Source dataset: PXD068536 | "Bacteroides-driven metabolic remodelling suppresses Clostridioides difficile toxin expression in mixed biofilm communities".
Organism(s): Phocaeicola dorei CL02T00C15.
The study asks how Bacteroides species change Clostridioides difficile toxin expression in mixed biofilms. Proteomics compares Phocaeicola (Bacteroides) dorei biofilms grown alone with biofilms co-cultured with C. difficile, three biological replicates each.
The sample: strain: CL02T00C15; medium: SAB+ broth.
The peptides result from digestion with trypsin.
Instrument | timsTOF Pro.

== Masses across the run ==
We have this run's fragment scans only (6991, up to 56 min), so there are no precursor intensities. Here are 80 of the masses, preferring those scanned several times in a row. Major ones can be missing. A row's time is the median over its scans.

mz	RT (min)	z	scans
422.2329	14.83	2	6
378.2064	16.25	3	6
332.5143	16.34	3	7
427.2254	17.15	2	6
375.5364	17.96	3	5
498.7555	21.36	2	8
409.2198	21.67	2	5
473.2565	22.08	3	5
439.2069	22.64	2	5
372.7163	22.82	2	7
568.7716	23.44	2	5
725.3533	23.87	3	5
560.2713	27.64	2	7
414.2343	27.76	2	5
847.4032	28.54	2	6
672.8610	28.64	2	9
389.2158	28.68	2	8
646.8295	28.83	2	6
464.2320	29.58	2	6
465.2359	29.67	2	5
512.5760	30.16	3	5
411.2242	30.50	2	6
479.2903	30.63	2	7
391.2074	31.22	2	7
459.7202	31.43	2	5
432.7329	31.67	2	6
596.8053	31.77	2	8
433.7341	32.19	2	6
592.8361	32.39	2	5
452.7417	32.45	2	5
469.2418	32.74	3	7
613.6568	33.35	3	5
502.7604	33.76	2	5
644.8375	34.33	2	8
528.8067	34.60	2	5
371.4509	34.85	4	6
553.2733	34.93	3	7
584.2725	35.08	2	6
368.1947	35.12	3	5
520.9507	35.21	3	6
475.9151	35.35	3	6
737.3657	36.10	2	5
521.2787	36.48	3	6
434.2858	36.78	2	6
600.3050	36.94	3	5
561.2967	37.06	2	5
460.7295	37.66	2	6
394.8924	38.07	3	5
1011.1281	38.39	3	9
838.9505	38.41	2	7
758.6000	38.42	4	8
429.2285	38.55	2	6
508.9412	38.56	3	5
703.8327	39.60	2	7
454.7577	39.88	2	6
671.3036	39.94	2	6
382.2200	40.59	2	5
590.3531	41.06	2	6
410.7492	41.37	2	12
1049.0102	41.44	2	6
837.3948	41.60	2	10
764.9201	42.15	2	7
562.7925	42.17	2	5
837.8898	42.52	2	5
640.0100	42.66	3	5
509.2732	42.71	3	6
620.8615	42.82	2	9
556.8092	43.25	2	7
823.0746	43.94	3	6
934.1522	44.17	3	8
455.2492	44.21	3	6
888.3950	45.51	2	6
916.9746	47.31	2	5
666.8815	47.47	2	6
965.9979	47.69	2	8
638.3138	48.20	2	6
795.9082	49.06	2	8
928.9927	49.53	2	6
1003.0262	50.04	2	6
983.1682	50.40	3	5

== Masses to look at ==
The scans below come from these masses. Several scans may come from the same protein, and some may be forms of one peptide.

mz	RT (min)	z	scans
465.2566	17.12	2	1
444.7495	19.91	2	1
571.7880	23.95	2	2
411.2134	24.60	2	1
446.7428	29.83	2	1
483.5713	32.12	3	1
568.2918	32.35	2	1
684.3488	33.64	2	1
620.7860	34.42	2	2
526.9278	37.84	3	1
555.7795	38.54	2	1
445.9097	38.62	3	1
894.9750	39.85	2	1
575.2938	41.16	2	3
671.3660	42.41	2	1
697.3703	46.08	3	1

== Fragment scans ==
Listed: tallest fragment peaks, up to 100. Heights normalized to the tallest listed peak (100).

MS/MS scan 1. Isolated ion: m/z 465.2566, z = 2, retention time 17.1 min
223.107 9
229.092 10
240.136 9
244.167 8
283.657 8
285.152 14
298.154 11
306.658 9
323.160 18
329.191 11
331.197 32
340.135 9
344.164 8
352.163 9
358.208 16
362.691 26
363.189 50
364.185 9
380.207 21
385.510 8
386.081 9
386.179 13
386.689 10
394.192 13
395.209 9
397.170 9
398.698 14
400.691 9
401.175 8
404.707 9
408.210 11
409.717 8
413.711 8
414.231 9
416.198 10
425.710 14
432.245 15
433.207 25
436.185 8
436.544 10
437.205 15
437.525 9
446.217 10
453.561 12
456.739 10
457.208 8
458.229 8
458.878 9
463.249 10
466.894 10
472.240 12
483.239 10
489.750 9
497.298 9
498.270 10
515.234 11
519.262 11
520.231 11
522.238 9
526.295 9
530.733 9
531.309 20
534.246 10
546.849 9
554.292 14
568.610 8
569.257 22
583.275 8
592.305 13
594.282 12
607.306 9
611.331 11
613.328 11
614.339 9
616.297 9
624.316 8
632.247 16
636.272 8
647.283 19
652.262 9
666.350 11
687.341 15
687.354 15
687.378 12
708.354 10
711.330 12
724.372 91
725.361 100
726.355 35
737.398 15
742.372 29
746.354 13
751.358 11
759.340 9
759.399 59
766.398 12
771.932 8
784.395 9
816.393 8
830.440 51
Fragment annotation: 285.152 -> b3, 331.197 -> y3, 380.207 -> y7^2, 414.231 -> y4-H2O, 432.245 -> y4, 456.739 -> precursor-NH3^2, 498.270 -> b5, 531.309 -> y5, 742.372 -> y7-NH3, 759.399 -> y7, 830.440 -> y8
Peptide candidates: {"VANNVTPSK": "very strong, 99%"}
From: DUF4468 domain-containing protein (DWW04_18385, A0A0K2HJ84)

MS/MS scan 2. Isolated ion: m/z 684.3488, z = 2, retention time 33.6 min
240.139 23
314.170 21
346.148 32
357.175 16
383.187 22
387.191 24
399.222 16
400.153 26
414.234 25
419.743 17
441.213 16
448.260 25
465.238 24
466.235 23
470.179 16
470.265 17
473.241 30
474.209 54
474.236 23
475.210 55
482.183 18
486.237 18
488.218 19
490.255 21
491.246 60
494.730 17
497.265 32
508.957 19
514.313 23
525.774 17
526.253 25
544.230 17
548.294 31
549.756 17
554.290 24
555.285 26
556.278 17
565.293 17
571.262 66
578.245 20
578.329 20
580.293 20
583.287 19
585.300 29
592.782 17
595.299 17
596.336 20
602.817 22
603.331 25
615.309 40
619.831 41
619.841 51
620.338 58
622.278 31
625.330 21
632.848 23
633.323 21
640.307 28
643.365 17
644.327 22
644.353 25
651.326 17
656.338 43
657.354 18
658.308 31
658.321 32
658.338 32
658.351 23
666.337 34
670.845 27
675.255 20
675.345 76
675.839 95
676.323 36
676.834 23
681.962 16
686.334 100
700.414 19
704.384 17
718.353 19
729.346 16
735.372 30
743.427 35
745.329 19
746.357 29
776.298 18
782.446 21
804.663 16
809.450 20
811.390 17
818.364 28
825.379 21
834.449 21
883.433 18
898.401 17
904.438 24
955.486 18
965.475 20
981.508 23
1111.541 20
Fragment annotation: 240.139 -> b2-H2O, 387.191 -> b3, 473.241 -> y4-H2O, 474.236 -> b8-NH3^2, 491.246 -> y4, 615.309 -> b5-H2O, 619.831 -> y10^2, 620.338 -> y10^2 isotope, 622.278 -> y5, 633.323 -> b5, 675.345 -> precursor-H2O^2, 675.839 -> precursor-NH3^2, 718.353 -> y6-NH3, 735.372 -> y6, 834.449 -> y7, 981.508 -> y8
Peptide candidates: {"EKEFVLMSQEK": "very strong, 99%"}
From: DUF4252 domain-containing protein (CE91St7_07630, A0A076IUE9)

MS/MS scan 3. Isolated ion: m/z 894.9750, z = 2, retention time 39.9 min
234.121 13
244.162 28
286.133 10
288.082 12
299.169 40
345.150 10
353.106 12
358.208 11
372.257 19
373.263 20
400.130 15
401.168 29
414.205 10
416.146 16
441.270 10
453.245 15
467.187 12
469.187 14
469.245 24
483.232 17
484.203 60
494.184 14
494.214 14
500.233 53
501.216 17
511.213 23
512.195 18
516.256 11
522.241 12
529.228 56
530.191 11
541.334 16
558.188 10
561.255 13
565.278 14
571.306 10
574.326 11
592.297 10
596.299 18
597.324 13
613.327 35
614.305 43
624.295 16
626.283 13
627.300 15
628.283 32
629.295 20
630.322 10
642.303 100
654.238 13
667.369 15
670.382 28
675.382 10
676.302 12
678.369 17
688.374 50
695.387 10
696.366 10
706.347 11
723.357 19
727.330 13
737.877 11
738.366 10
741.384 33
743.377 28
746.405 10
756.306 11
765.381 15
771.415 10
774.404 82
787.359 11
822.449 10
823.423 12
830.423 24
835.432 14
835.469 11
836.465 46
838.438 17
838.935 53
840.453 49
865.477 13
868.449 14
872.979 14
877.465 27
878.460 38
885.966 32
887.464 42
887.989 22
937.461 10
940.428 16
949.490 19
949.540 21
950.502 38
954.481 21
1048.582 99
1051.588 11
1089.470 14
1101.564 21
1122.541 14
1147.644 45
Fragment annotation: 244.162 -> y2, 288.082 -> int(GDD), 299.169 -> b3, 358.208 -> int(QTK), 372.257 -> y3, 401.168 -> int(GDDL), 414.205 -> b4, 511.213 -> b5-H2O, 512.195 -> b5-NH3, 529.228 -> b5, 574.326 -> y10^2, 624.295 -> b6-H2O, 642.303 -> b6, 670.382 -> y6-H2O, 688.374 -> y12^2, 723.357 -> b7-H2O, 741.384 -> b7, 774.404 -> y14^2, 822.449 -> b8-H2O, 823.423 -> b8-NH3, 835.469 -> y7, 838.438 -> y15^2, 840.453 -> b8, 885.966 -> precursor-H2O^2, 937.461 -> b9-NH3, 954.481 -> b9, 1048.582 -> y9, 1101.564 -> b10, 1147.644 -> y10
Peptide candidates: {"LQGDDLVVNFSQTKPK": "very strong, 99%"}
From: Beta-D-galactosidase (CE91St7_37280, A0A076IMG5)

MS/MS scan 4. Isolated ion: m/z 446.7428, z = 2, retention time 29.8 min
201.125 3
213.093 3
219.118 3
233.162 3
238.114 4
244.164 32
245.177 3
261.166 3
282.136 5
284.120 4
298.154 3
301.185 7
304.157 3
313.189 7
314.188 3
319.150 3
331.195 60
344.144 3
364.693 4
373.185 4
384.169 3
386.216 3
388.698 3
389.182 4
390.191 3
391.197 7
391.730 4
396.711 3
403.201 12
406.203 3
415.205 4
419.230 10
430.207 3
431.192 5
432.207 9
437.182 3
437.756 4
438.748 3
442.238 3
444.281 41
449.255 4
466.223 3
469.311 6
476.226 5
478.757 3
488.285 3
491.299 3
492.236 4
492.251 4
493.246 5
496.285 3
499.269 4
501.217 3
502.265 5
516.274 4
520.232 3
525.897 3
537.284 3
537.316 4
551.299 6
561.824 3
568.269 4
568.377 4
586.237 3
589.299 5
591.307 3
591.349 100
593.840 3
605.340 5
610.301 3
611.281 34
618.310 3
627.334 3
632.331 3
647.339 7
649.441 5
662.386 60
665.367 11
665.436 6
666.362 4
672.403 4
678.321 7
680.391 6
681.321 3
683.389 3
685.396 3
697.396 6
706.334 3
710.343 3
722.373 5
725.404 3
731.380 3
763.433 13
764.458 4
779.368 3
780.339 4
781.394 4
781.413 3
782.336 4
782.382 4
Fragment annotation: 244.164 -> y2, 284.120 -> b3-H2O, 313.189 -> y3-H2O, 331.195 -> y3, 419.230 -> int(AFIS), 431.192 -> b4-H2O, 444.281 -> y4, 591.349 -> y5, 662.386 -> y6, 763.433 -> y7
Peptide candidates: {"ETAFISPK": "very strong, 99%"}
From: DUF4252 domain-containing protein (CE91St7_07630, A0A076IUE9)

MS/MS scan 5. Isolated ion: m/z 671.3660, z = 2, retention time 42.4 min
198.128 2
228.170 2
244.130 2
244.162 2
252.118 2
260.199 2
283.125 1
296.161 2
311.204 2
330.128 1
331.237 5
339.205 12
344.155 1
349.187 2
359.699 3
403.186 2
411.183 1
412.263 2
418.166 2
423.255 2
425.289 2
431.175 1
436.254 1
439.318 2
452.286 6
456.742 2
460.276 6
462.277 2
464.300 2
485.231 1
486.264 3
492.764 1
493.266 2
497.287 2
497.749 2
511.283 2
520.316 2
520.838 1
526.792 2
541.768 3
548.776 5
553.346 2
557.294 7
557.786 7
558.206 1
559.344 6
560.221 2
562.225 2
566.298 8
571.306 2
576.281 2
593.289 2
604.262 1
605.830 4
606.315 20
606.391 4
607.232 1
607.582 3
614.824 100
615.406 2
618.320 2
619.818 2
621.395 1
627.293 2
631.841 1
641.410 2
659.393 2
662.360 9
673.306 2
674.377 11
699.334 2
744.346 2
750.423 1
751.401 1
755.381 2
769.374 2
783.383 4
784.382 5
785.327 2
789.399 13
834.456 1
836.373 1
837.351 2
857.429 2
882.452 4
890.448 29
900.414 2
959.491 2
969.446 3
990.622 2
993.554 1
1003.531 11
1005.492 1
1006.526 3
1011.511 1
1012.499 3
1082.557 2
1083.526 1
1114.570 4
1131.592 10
Fragment annotation: 260.199 -> y2, 311.204 -> a3, 330.128 -> int(DDV), 331.237 -> y3, 339.205 -> b3, 431.175 -> int(TDDV), 452.286 -> b4, 460.276 -> y4, 493.266 -> y9-H2O^2, 557.294 -> y10-H2O^2, 557.786 -> y10-NH3^2, 559.344 -> y5, 566.298 -> y10^2, 605.830 -> y11-H2O^2, 606.315 -> y11-NH3^2, 614.824 -> y11^2, 662.360 -> precursor-H2O^2, 674.377 -> y6, 783.383 -> b7, 789.399 -> y7, 882.452 -> b8, 890.448 -> y8, 1003.531 -> y9, 1011.511 -> b9, 1082.557 -> b10, 1114.570 -> y10-NH3, 1131.592 -> y10
Peptide candidates: {"LPQLTDDVEAIK": "very strong, 99%"}
From: GMP synthase (glutamine-hydrolyzing) (guaA2, A0AA37NP72)

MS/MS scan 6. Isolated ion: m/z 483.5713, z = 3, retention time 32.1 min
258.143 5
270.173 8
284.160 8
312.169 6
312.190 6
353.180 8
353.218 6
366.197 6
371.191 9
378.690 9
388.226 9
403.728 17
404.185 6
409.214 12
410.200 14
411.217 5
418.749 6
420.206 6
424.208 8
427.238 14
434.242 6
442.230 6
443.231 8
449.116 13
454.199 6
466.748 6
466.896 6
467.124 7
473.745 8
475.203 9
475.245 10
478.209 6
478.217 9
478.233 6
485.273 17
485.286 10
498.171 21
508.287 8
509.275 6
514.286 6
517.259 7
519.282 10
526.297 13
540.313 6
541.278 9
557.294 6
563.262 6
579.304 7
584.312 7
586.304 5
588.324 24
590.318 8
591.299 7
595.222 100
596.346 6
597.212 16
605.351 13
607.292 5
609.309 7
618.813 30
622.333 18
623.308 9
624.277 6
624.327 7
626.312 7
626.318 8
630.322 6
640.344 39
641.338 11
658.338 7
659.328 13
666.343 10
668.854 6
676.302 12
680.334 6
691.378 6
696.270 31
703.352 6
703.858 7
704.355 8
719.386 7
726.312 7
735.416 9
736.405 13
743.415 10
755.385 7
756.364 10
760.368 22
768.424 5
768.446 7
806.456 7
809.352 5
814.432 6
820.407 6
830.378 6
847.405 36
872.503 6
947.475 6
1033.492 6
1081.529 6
Fragment annotation: 424.208 -> y7^2, 473.745 -> y8^2, 475.245 -> y3, 517.259 -> y9^2, 584.312 -> b6-H2O, 588.324 -> y4, 703.352 -> y5, 760.368 -> y6, 830.378 -> y7-NH3, 847.405 -> y7, 1033.492 -> y9
Peptide candidates: {"SQSLSVSGDLYHR": "strong, 90%"}
From: TonB-dependent receptor (E1I98_05735, A0A4R4GGS4)

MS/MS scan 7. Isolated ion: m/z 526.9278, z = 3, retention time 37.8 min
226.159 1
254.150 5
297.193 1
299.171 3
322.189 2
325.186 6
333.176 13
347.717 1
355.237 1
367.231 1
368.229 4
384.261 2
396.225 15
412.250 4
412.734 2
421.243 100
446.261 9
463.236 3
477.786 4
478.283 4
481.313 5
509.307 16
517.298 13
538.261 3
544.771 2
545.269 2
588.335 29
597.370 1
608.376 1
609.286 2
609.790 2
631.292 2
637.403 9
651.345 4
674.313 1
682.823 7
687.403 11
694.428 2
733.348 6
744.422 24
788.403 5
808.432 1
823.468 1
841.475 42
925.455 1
Fragment annotation: 322.189 -> y2, 463.236 -> y7^2, 538.261 -> y4, 544.771 -> y8^2, 545.269 -> y8^2 isotope, 609.286 -> y9^2, 609.790 -> y9^2 isotope, 651.345 -> y5, 674.313 -> y10-NH3^2, 682.823 -> y10^2, 733.348 -> y11^2, 788.403 -> y6, 925.455 -> y7
Peptide candidates: {"LTFEYHHLSEFR": "strong, 90%"}
From: TonB-dependent receptor (E1I98_05735, A0A4R4GGS4)
Further peaks fit a co-eluting peptide: VLPGVAAIKGE, charge 2, m/z 527.32; its peaks: 333.176 -> y3, 367.231 -> b4, 446.261 -> y4, 517.298 -> y5, 588.335 -> y6, 608.376 -> b7, 687.403 -> y7, 744.422 -> y8, 841.475 -> y9

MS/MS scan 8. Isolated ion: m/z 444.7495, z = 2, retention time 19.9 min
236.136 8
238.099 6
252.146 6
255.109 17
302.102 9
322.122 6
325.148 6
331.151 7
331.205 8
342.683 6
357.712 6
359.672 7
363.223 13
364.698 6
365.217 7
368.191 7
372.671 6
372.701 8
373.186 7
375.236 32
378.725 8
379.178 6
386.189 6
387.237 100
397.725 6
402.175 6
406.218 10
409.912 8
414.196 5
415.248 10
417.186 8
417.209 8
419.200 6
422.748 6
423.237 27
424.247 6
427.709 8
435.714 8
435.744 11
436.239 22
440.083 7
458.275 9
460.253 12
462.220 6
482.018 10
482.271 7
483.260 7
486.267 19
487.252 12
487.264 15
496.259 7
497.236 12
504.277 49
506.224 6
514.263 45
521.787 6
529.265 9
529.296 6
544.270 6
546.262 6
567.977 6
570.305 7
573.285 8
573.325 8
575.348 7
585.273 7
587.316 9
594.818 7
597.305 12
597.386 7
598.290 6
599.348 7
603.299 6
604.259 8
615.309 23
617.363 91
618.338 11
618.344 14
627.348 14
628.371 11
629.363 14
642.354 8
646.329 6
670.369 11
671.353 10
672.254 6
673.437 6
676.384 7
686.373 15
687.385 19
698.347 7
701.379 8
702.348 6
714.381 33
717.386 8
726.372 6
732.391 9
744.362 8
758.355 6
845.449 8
Fragment annotation: 255.109 -> b2-NH3, 368.191 -> b3-NH3, 375.236 -> y3, 378.725 -> y6-NH3^2, 387.237 -> y6^2, 435.744 -> precursor-H2O^2, 436.239 -> precursor-NH3^2, 486.267 -> y4-H2O, 487.252 -> y4-NH3, 496.259 -> b4-H2O, 497.236 -> b4-NH3, 504.277 -> y4, 514.263 -> b4, 587.316 -> a5, 597.305 -> b5-H2O, 598.290 -> b5-NH3, 599.348 -> y5-H2O, 615.309 -> b5, 617.363 -> y5, 714.381 -> b6
Peptide candidates: {"DRLETVR": "very strong, 99%"}
From: GMP synthase (glutamine-hydrolyzing) (guaA2, A0AA37NP72)

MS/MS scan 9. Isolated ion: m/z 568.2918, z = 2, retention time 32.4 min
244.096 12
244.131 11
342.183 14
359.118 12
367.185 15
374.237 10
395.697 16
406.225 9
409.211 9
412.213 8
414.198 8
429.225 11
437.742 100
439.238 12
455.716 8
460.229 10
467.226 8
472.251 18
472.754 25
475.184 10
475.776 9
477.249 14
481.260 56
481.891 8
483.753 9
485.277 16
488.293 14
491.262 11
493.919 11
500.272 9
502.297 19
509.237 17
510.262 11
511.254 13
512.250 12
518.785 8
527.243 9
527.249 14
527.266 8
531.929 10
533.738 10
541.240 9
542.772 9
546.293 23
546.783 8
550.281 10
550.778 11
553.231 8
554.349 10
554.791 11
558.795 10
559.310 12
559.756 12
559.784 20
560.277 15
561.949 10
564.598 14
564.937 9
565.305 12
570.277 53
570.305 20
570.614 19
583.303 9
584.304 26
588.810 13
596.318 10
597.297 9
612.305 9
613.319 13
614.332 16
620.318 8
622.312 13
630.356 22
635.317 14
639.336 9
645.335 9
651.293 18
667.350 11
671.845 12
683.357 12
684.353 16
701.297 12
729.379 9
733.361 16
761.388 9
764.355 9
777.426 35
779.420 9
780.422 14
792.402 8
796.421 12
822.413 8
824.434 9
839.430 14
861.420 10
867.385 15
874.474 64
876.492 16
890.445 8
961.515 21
Fragment annotation: 244.096 -> b3-H2O, 244.131 -> y2-NH3, 374.237 -> y3, 429.225 -> y7-NH3^2, 437.742 -> y7^2, 472.251 -> y8-H2O^2, 472.754 -> y8-NH3^2, 481.260 -> y8^2, 485.277 -> y4-NH3, 502.297 -> y4, 559.784 -> precursor-NH3^2, 613.319 -> y5-NH3, 614.332 -> int(PFQQL), 630.356 -> y5, 777.426 -> y6, 874.474 -> y7, 961.515 -> y8
Peptide candidates: {"SSSPFQQLNK": "very strong, 99%"}
From: TonB-dependent receptor (DWW04_14095, A0A412Z3U8)

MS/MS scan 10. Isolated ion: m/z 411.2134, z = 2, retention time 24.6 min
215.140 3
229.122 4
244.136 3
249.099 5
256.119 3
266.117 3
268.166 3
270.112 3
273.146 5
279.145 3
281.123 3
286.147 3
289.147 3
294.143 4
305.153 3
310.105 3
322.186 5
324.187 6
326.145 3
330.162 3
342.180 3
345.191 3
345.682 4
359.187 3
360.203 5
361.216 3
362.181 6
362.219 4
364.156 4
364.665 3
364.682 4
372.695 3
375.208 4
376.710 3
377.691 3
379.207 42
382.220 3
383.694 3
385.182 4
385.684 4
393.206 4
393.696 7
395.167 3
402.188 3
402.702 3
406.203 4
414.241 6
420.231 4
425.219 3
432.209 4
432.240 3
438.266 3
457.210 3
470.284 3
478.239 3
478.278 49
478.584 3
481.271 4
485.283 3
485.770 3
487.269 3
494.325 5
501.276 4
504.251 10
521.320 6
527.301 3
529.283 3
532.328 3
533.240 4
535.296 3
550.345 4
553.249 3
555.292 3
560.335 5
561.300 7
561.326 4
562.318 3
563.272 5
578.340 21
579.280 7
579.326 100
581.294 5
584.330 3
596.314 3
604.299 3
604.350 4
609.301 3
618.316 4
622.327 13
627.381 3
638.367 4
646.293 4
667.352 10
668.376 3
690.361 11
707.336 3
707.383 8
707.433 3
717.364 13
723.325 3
Fragment annotation: 322.186 -> y2, 326.145 -> b3-H2O, 345.191 -> y6-H2O^2, 345.682 -> y6-NH3^2, 362.181 -> y3-NH3, 379.207 -> y3, 402.702 -> precursor-NH3^2, 425.219 -> b4-H2O, 478.278 -> y4, 579.326 -> y5, 690.361 -> y6-NH3, 707.383 -> y6
Peptide candidates: {"NQTVGFR": "strong, 90%"}
From: TonB-dependent receptor (E1I98_05735, A0A4R4GGS4)

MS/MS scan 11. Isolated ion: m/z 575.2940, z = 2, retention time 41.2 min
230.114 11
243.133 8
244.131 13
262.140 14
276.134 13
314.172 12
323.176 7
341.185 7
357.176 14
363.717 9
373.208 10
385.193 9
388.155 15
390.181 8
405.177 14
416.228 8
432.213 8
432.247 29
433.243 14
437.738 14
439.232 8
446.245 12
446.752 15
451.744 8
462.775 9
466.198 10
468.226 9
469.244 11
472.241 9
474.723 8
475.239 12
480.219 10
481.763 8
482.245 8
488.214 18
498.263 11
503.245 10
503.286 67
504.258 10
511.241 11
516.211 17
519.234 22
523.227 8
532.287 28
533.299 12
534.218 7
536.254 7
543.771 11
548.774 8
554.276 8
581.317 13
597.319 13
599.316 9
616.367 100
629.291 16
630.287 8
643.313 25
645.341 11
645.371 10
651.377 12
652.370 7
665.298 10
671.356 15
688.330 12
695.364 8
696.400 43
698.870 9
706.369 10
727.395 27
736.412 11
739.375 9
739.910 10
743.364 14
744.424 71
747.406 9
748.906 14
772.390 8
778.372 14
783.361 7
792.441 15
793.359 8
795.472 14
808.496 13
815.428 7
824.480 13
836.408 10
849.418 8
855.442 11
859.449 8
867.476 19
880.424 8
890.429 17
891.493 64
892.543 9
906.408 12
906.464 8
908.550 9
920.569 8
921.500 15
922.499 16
Fragment annotation: 244.131 -> y2-H2O, 262.140 -> y2, 357.176 -> int(AGLD), 388.155 -> b3-H2O, 405.177 -> int(EFQ), 432.247 -> y4, 437.738 -> y8-NH3^2, 446.245 -> y8^2, 503.286 -> y5, 516.211 -> b4-H2O, 534.218 -> b4, 616.367 -> y6, 629.291 -> b5-H2O, 727.395 -> y7-NH3, 744.424 -> y7, 891.493 -> y8
Peptide candidates: {"EEFQLAGLDK": "very strong, 99%"}
From: GMP synthase (glutamine-hydrolyzing) (guaA2, A0AA37NP72)

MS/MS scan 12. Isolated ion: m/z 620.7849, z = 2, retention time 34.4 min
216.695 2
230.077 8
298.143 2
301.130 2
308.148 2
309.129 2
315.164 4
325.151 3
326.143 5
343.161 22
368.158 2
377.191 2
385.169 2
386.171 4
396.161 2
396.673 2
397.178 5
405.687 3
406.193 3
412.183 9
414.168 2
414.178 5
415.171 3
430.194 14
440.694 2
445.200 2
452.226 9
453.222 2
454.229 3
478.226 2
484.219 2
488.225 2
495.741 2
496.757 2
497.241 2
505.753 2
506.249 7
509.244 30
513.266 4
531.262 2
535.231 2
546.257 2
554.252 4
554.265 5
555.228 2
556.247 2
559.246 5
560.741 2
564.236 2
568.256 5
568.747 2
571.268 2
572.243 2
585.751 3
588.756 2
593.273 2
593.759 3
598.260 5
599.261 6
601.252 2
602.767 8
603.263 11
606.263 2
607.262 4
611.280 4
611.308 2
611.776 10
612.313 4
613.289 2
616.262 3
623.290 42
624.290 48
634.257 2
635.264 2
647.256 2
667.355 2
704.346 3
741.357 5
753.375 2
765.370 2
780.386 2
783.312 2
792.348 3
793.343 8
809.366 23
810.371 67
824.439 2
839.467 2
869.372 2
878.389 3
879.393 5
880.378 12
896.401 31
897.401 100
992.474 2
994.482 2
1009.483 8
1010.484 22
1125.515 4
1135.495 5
Fragment annotation: no ion series assigned
Peptide candidates: no peptide assigned

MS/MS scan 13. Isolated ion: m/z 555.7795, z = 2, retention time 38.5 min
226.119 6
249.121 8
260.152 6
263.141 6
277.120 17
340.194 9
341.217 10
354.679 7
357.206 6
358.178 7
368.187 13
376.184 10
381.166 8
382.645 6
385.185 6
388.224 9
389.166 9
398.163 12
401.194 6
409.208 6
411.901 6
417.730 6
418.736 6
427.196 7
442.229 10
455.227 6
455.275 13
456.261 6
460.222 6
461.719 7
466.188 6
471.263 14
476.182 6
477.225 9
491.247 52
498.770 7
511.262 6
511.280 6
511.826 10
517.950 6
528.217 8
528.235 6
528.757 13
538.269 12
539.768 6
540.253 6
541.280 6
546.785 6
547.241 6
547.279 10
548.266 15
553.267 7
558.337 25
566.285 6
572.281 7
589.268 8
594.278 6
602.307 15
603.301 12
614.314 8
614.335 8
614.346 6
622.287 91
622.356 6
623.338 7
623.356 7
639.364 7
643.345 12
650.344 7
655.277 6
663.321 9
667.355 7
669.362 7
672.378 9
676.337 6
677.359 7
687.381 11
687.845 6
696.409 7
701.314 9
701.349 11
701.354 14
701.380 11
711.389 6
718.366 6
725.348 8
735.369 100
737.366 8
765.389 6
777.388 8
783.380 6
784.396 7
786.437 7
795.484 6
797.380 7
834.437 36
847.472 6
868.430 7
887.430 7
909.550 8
Compared with scan 2, this peptide measures about 257.14 Da lighter. Recurring here: that scan's y4, y5, y6 and y7. Shifted by that mass: scan 2's b5 to 376.184 (b3 here).
Fragment annotation: 249.121 -> a2, 277.120 -> b2, 358.178 -> b3-H2O, 368.187 -> y6^2, 376.184 -> b3, 409.208 -> y7-NH3^2, 417.730 -> y7^2, 460.222 -> int(LMSQ), 471.263 -> b4-H2O, 476.182 -> int(MSQE), 491.247 -> y4, 602.307 -> b5-H2O, 622.287 -> y5, 735.369 -> y6, 834.437 -> y7
Peptide candidates: {"EFVLMSQEK": "very strong, 98%"}
From: DUF4252 domain-containing protein (CE91St7_07630, A0A076IUE9)

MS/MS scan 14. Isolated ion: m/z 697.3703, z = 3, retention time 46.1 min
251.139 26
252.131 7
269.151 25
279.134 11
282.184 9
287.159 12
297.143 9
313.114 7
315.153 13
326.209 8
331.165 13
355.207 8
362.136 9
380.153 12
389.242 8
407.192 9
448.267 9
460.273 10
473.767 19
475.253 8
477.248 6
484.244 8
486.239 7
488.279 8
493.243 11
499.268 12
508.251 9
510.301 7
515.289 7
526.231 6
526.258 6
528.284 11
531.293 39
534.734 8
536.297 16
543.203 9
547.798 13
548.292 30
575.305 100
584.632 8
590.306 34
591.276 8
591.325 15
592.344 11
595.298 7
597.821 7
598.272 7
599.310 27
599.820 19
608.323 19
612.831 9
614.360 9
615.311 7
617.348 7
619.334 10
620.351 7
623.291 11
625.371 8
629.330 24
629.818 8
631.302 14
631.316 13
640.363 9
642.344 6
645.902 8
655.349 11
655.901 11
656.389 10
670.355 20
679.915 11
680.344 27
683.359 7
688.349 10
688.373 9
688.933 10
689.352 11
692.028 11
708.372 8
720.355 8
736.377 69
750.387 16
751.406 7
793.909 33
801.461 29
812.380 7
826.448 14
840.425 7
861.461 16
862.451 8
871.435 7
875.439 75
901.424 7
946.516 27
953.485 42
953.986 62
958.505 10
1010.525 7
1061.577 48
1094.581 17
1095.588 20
Fragment annotation: 389.242 -> y3, 460.273 -> y4, 499.268 -> y9^2, 547.798 -> y10^2, 591.325 -> b6, 614.360 -> y6-H2O, 629.330 -> y11^2, 720.355 -> b7, 750.387 -> y13^2, 793.909 -> y14^2, 875.439 -> y15^2, 953.485 -> y17^2, 953.986 -> y17^2 isotope, 1094.581 -> y10, 1095.588 -> y10 isotope
Peptide candidates: {"ALGVYSEIYPHDITAAELK": "very strong, 99%"}
From: GMP synthase (glutamine-hydrolyzing) (guaA2, A0AA37NP72)

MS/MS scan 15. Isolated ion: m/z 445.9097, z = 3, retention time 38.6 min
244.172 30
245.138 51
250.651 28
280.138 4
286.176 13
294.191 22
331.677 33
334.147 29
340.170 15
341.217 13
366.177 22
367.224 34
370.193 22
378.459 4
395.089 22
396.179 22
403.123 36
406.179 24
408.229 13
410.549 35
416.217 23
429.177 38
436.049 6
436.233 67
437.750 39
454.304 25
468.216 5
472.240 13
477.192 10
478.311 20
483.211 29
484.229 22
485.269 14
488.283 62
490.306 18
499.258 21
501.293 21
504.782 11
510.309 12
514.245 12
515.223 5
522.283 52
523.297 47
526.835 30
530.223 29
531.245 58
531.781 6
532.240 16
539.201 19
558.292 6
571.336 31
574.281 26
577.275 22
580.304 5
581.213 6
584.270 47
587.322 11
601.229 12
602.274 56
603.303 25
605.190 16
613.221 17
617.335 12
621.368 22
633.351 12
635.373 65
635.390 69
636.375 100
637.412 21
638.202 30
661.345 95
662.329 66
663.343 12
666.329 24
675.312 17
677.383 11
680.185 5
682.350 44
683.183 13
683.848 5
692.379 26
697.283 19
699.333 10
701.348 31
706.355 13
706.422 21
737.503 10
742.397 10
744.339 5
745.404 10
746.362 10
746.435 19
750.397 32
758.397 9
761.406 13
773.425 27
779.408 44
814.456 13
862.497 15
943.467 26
Fragment annotation: 472.240 -> b9^2, 522.283 -> y4, 531.245 -> b5, 574.281 -> a6, 584.270 -> b6-H2O, 602.274 -> b6, 635.373 -> y5, 701.348 -> b7, 943.467 -> b9
Peptide candidates: {"KGESEAVIEVFK": "strong, 90%"}
From: GMP synthase (glutamine-hydrolyzing) (guaA2, A0AA37NP72)

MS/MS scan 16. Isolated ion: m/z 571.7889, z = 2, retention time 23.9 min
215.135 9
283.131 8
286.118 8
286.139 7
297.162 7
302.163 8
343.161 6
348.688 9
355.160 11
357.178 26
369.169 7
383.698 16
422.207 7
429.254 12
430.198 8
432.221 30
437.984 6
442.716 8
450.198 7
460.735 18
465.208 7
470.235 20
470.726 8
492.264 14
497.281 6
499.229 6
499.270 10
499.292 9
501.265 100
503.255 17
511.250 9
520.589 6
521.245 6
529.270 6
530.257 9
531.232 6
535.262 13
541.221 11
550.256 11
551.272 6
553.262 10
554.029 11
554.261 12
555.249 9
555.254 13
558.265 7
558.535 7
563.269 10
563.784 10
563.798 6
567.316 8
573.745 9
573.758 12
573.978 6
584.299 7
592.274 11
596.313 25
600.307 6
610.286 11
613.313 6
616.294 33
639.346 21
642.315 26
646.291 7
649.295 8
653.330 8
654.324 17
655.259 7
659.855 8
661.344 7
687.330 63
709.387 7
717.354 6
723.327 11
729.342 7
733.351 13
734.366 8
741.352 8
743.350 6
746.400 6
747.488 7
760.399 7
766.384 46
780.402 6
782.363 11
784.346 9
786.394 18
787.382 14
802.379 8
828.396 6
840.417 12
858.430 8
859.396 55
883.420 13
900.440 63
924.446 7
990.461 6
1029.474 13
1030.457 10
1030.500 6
Fragment annotation: 215.135 -> a2, 286.139 -> int(VAD), 343.161 -> int(ENV), 355.160 -> int(PEQ), 357.178 -> b3, 501.265 -> y4, 563.269 -> precursor-NH3^2, 616.294 -> y5, 642.315 -> b6, 687.330 -> y6, 786.394 -> y7, 883.420 -> y8-NH3, 900.440 -> y8, 1029.474 -> y9
Peptide candidates: {"LENVADPEQK": "very strong, 99%"}
From: GMP synthase (glutamine-hydrolyzing) (guaA2, A0AA37NP72)

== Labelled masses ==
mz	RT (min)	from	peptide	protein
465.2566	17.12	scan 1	VANNVTPSK	DUF4468 domain-containing protein (A0A0K2HJ84)
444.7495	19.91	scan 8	DRLETVR	guaA2
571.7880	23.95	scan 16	LENVADPEQK	guaA2
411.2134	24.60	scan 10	NQTVGFR	TonB-dependent receptor (A0A4R4GGS4)
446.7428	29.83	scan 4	ETAFISPK	DUF4252 domain-containing protein (A0A076IUE9)
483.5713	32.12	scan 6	SQSLSVSGDLYHR	TonB-dependent receptor (A0A4R4GGS4)
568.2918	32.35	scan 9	SSSPFQQLNK	TonB-dependent receptor (A0A412Z3U8)
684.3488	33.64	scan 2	EKEFVLMSQEK	DUF4252 domain-containing protein (A0A076IUE9)
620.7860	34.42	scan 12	no label	-
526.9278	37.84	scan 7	LTFEYHHLSEFR	TonB-dependent receptor (A0A4R4GGS4)
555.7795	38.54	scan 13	EFVLMSQEK	DUF4252 domain-containing protein (A0A076IUE9)
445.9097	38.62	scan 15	KGESEAVIEVFK	guaA2
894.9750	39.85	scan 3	LQGDDLVVNFSQTKPK	Beta-D-galactosidase (A0A076IMG5)
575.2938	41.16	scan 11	EEFQLAGLDK	guaA2
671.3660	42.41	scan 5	LPQLTDDVEAIK	guaA2
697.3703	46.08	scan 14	ALGVYSEIYPHDITAAELK	guaA2

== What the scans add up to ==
- Scans 2, 4 and 13: 3 peptides of DUF4252 domain-containing protein (CE91St7_07630, A0A076IUE9). These scans cover residues 84-91 and 118-128 of its 152 residues.
- Scans 5, 8, 11, 14, 15 and 16: 6 peptides of GMP synthase (glutamine-hydrolyzing) (guaA2, A0AA37NP72). These scans cover residues 25-43, 93-104, 180-191, 211-220, 329-335 and 343-352 of its 435 residues.
- Scans 6, 7 and 10: 3 peptides of TonB-dependent receptor (E1I98_05735, A0A4R4GGS4). These scans cover residues 309-315, 326-337 and 548-560 of its 767 residues.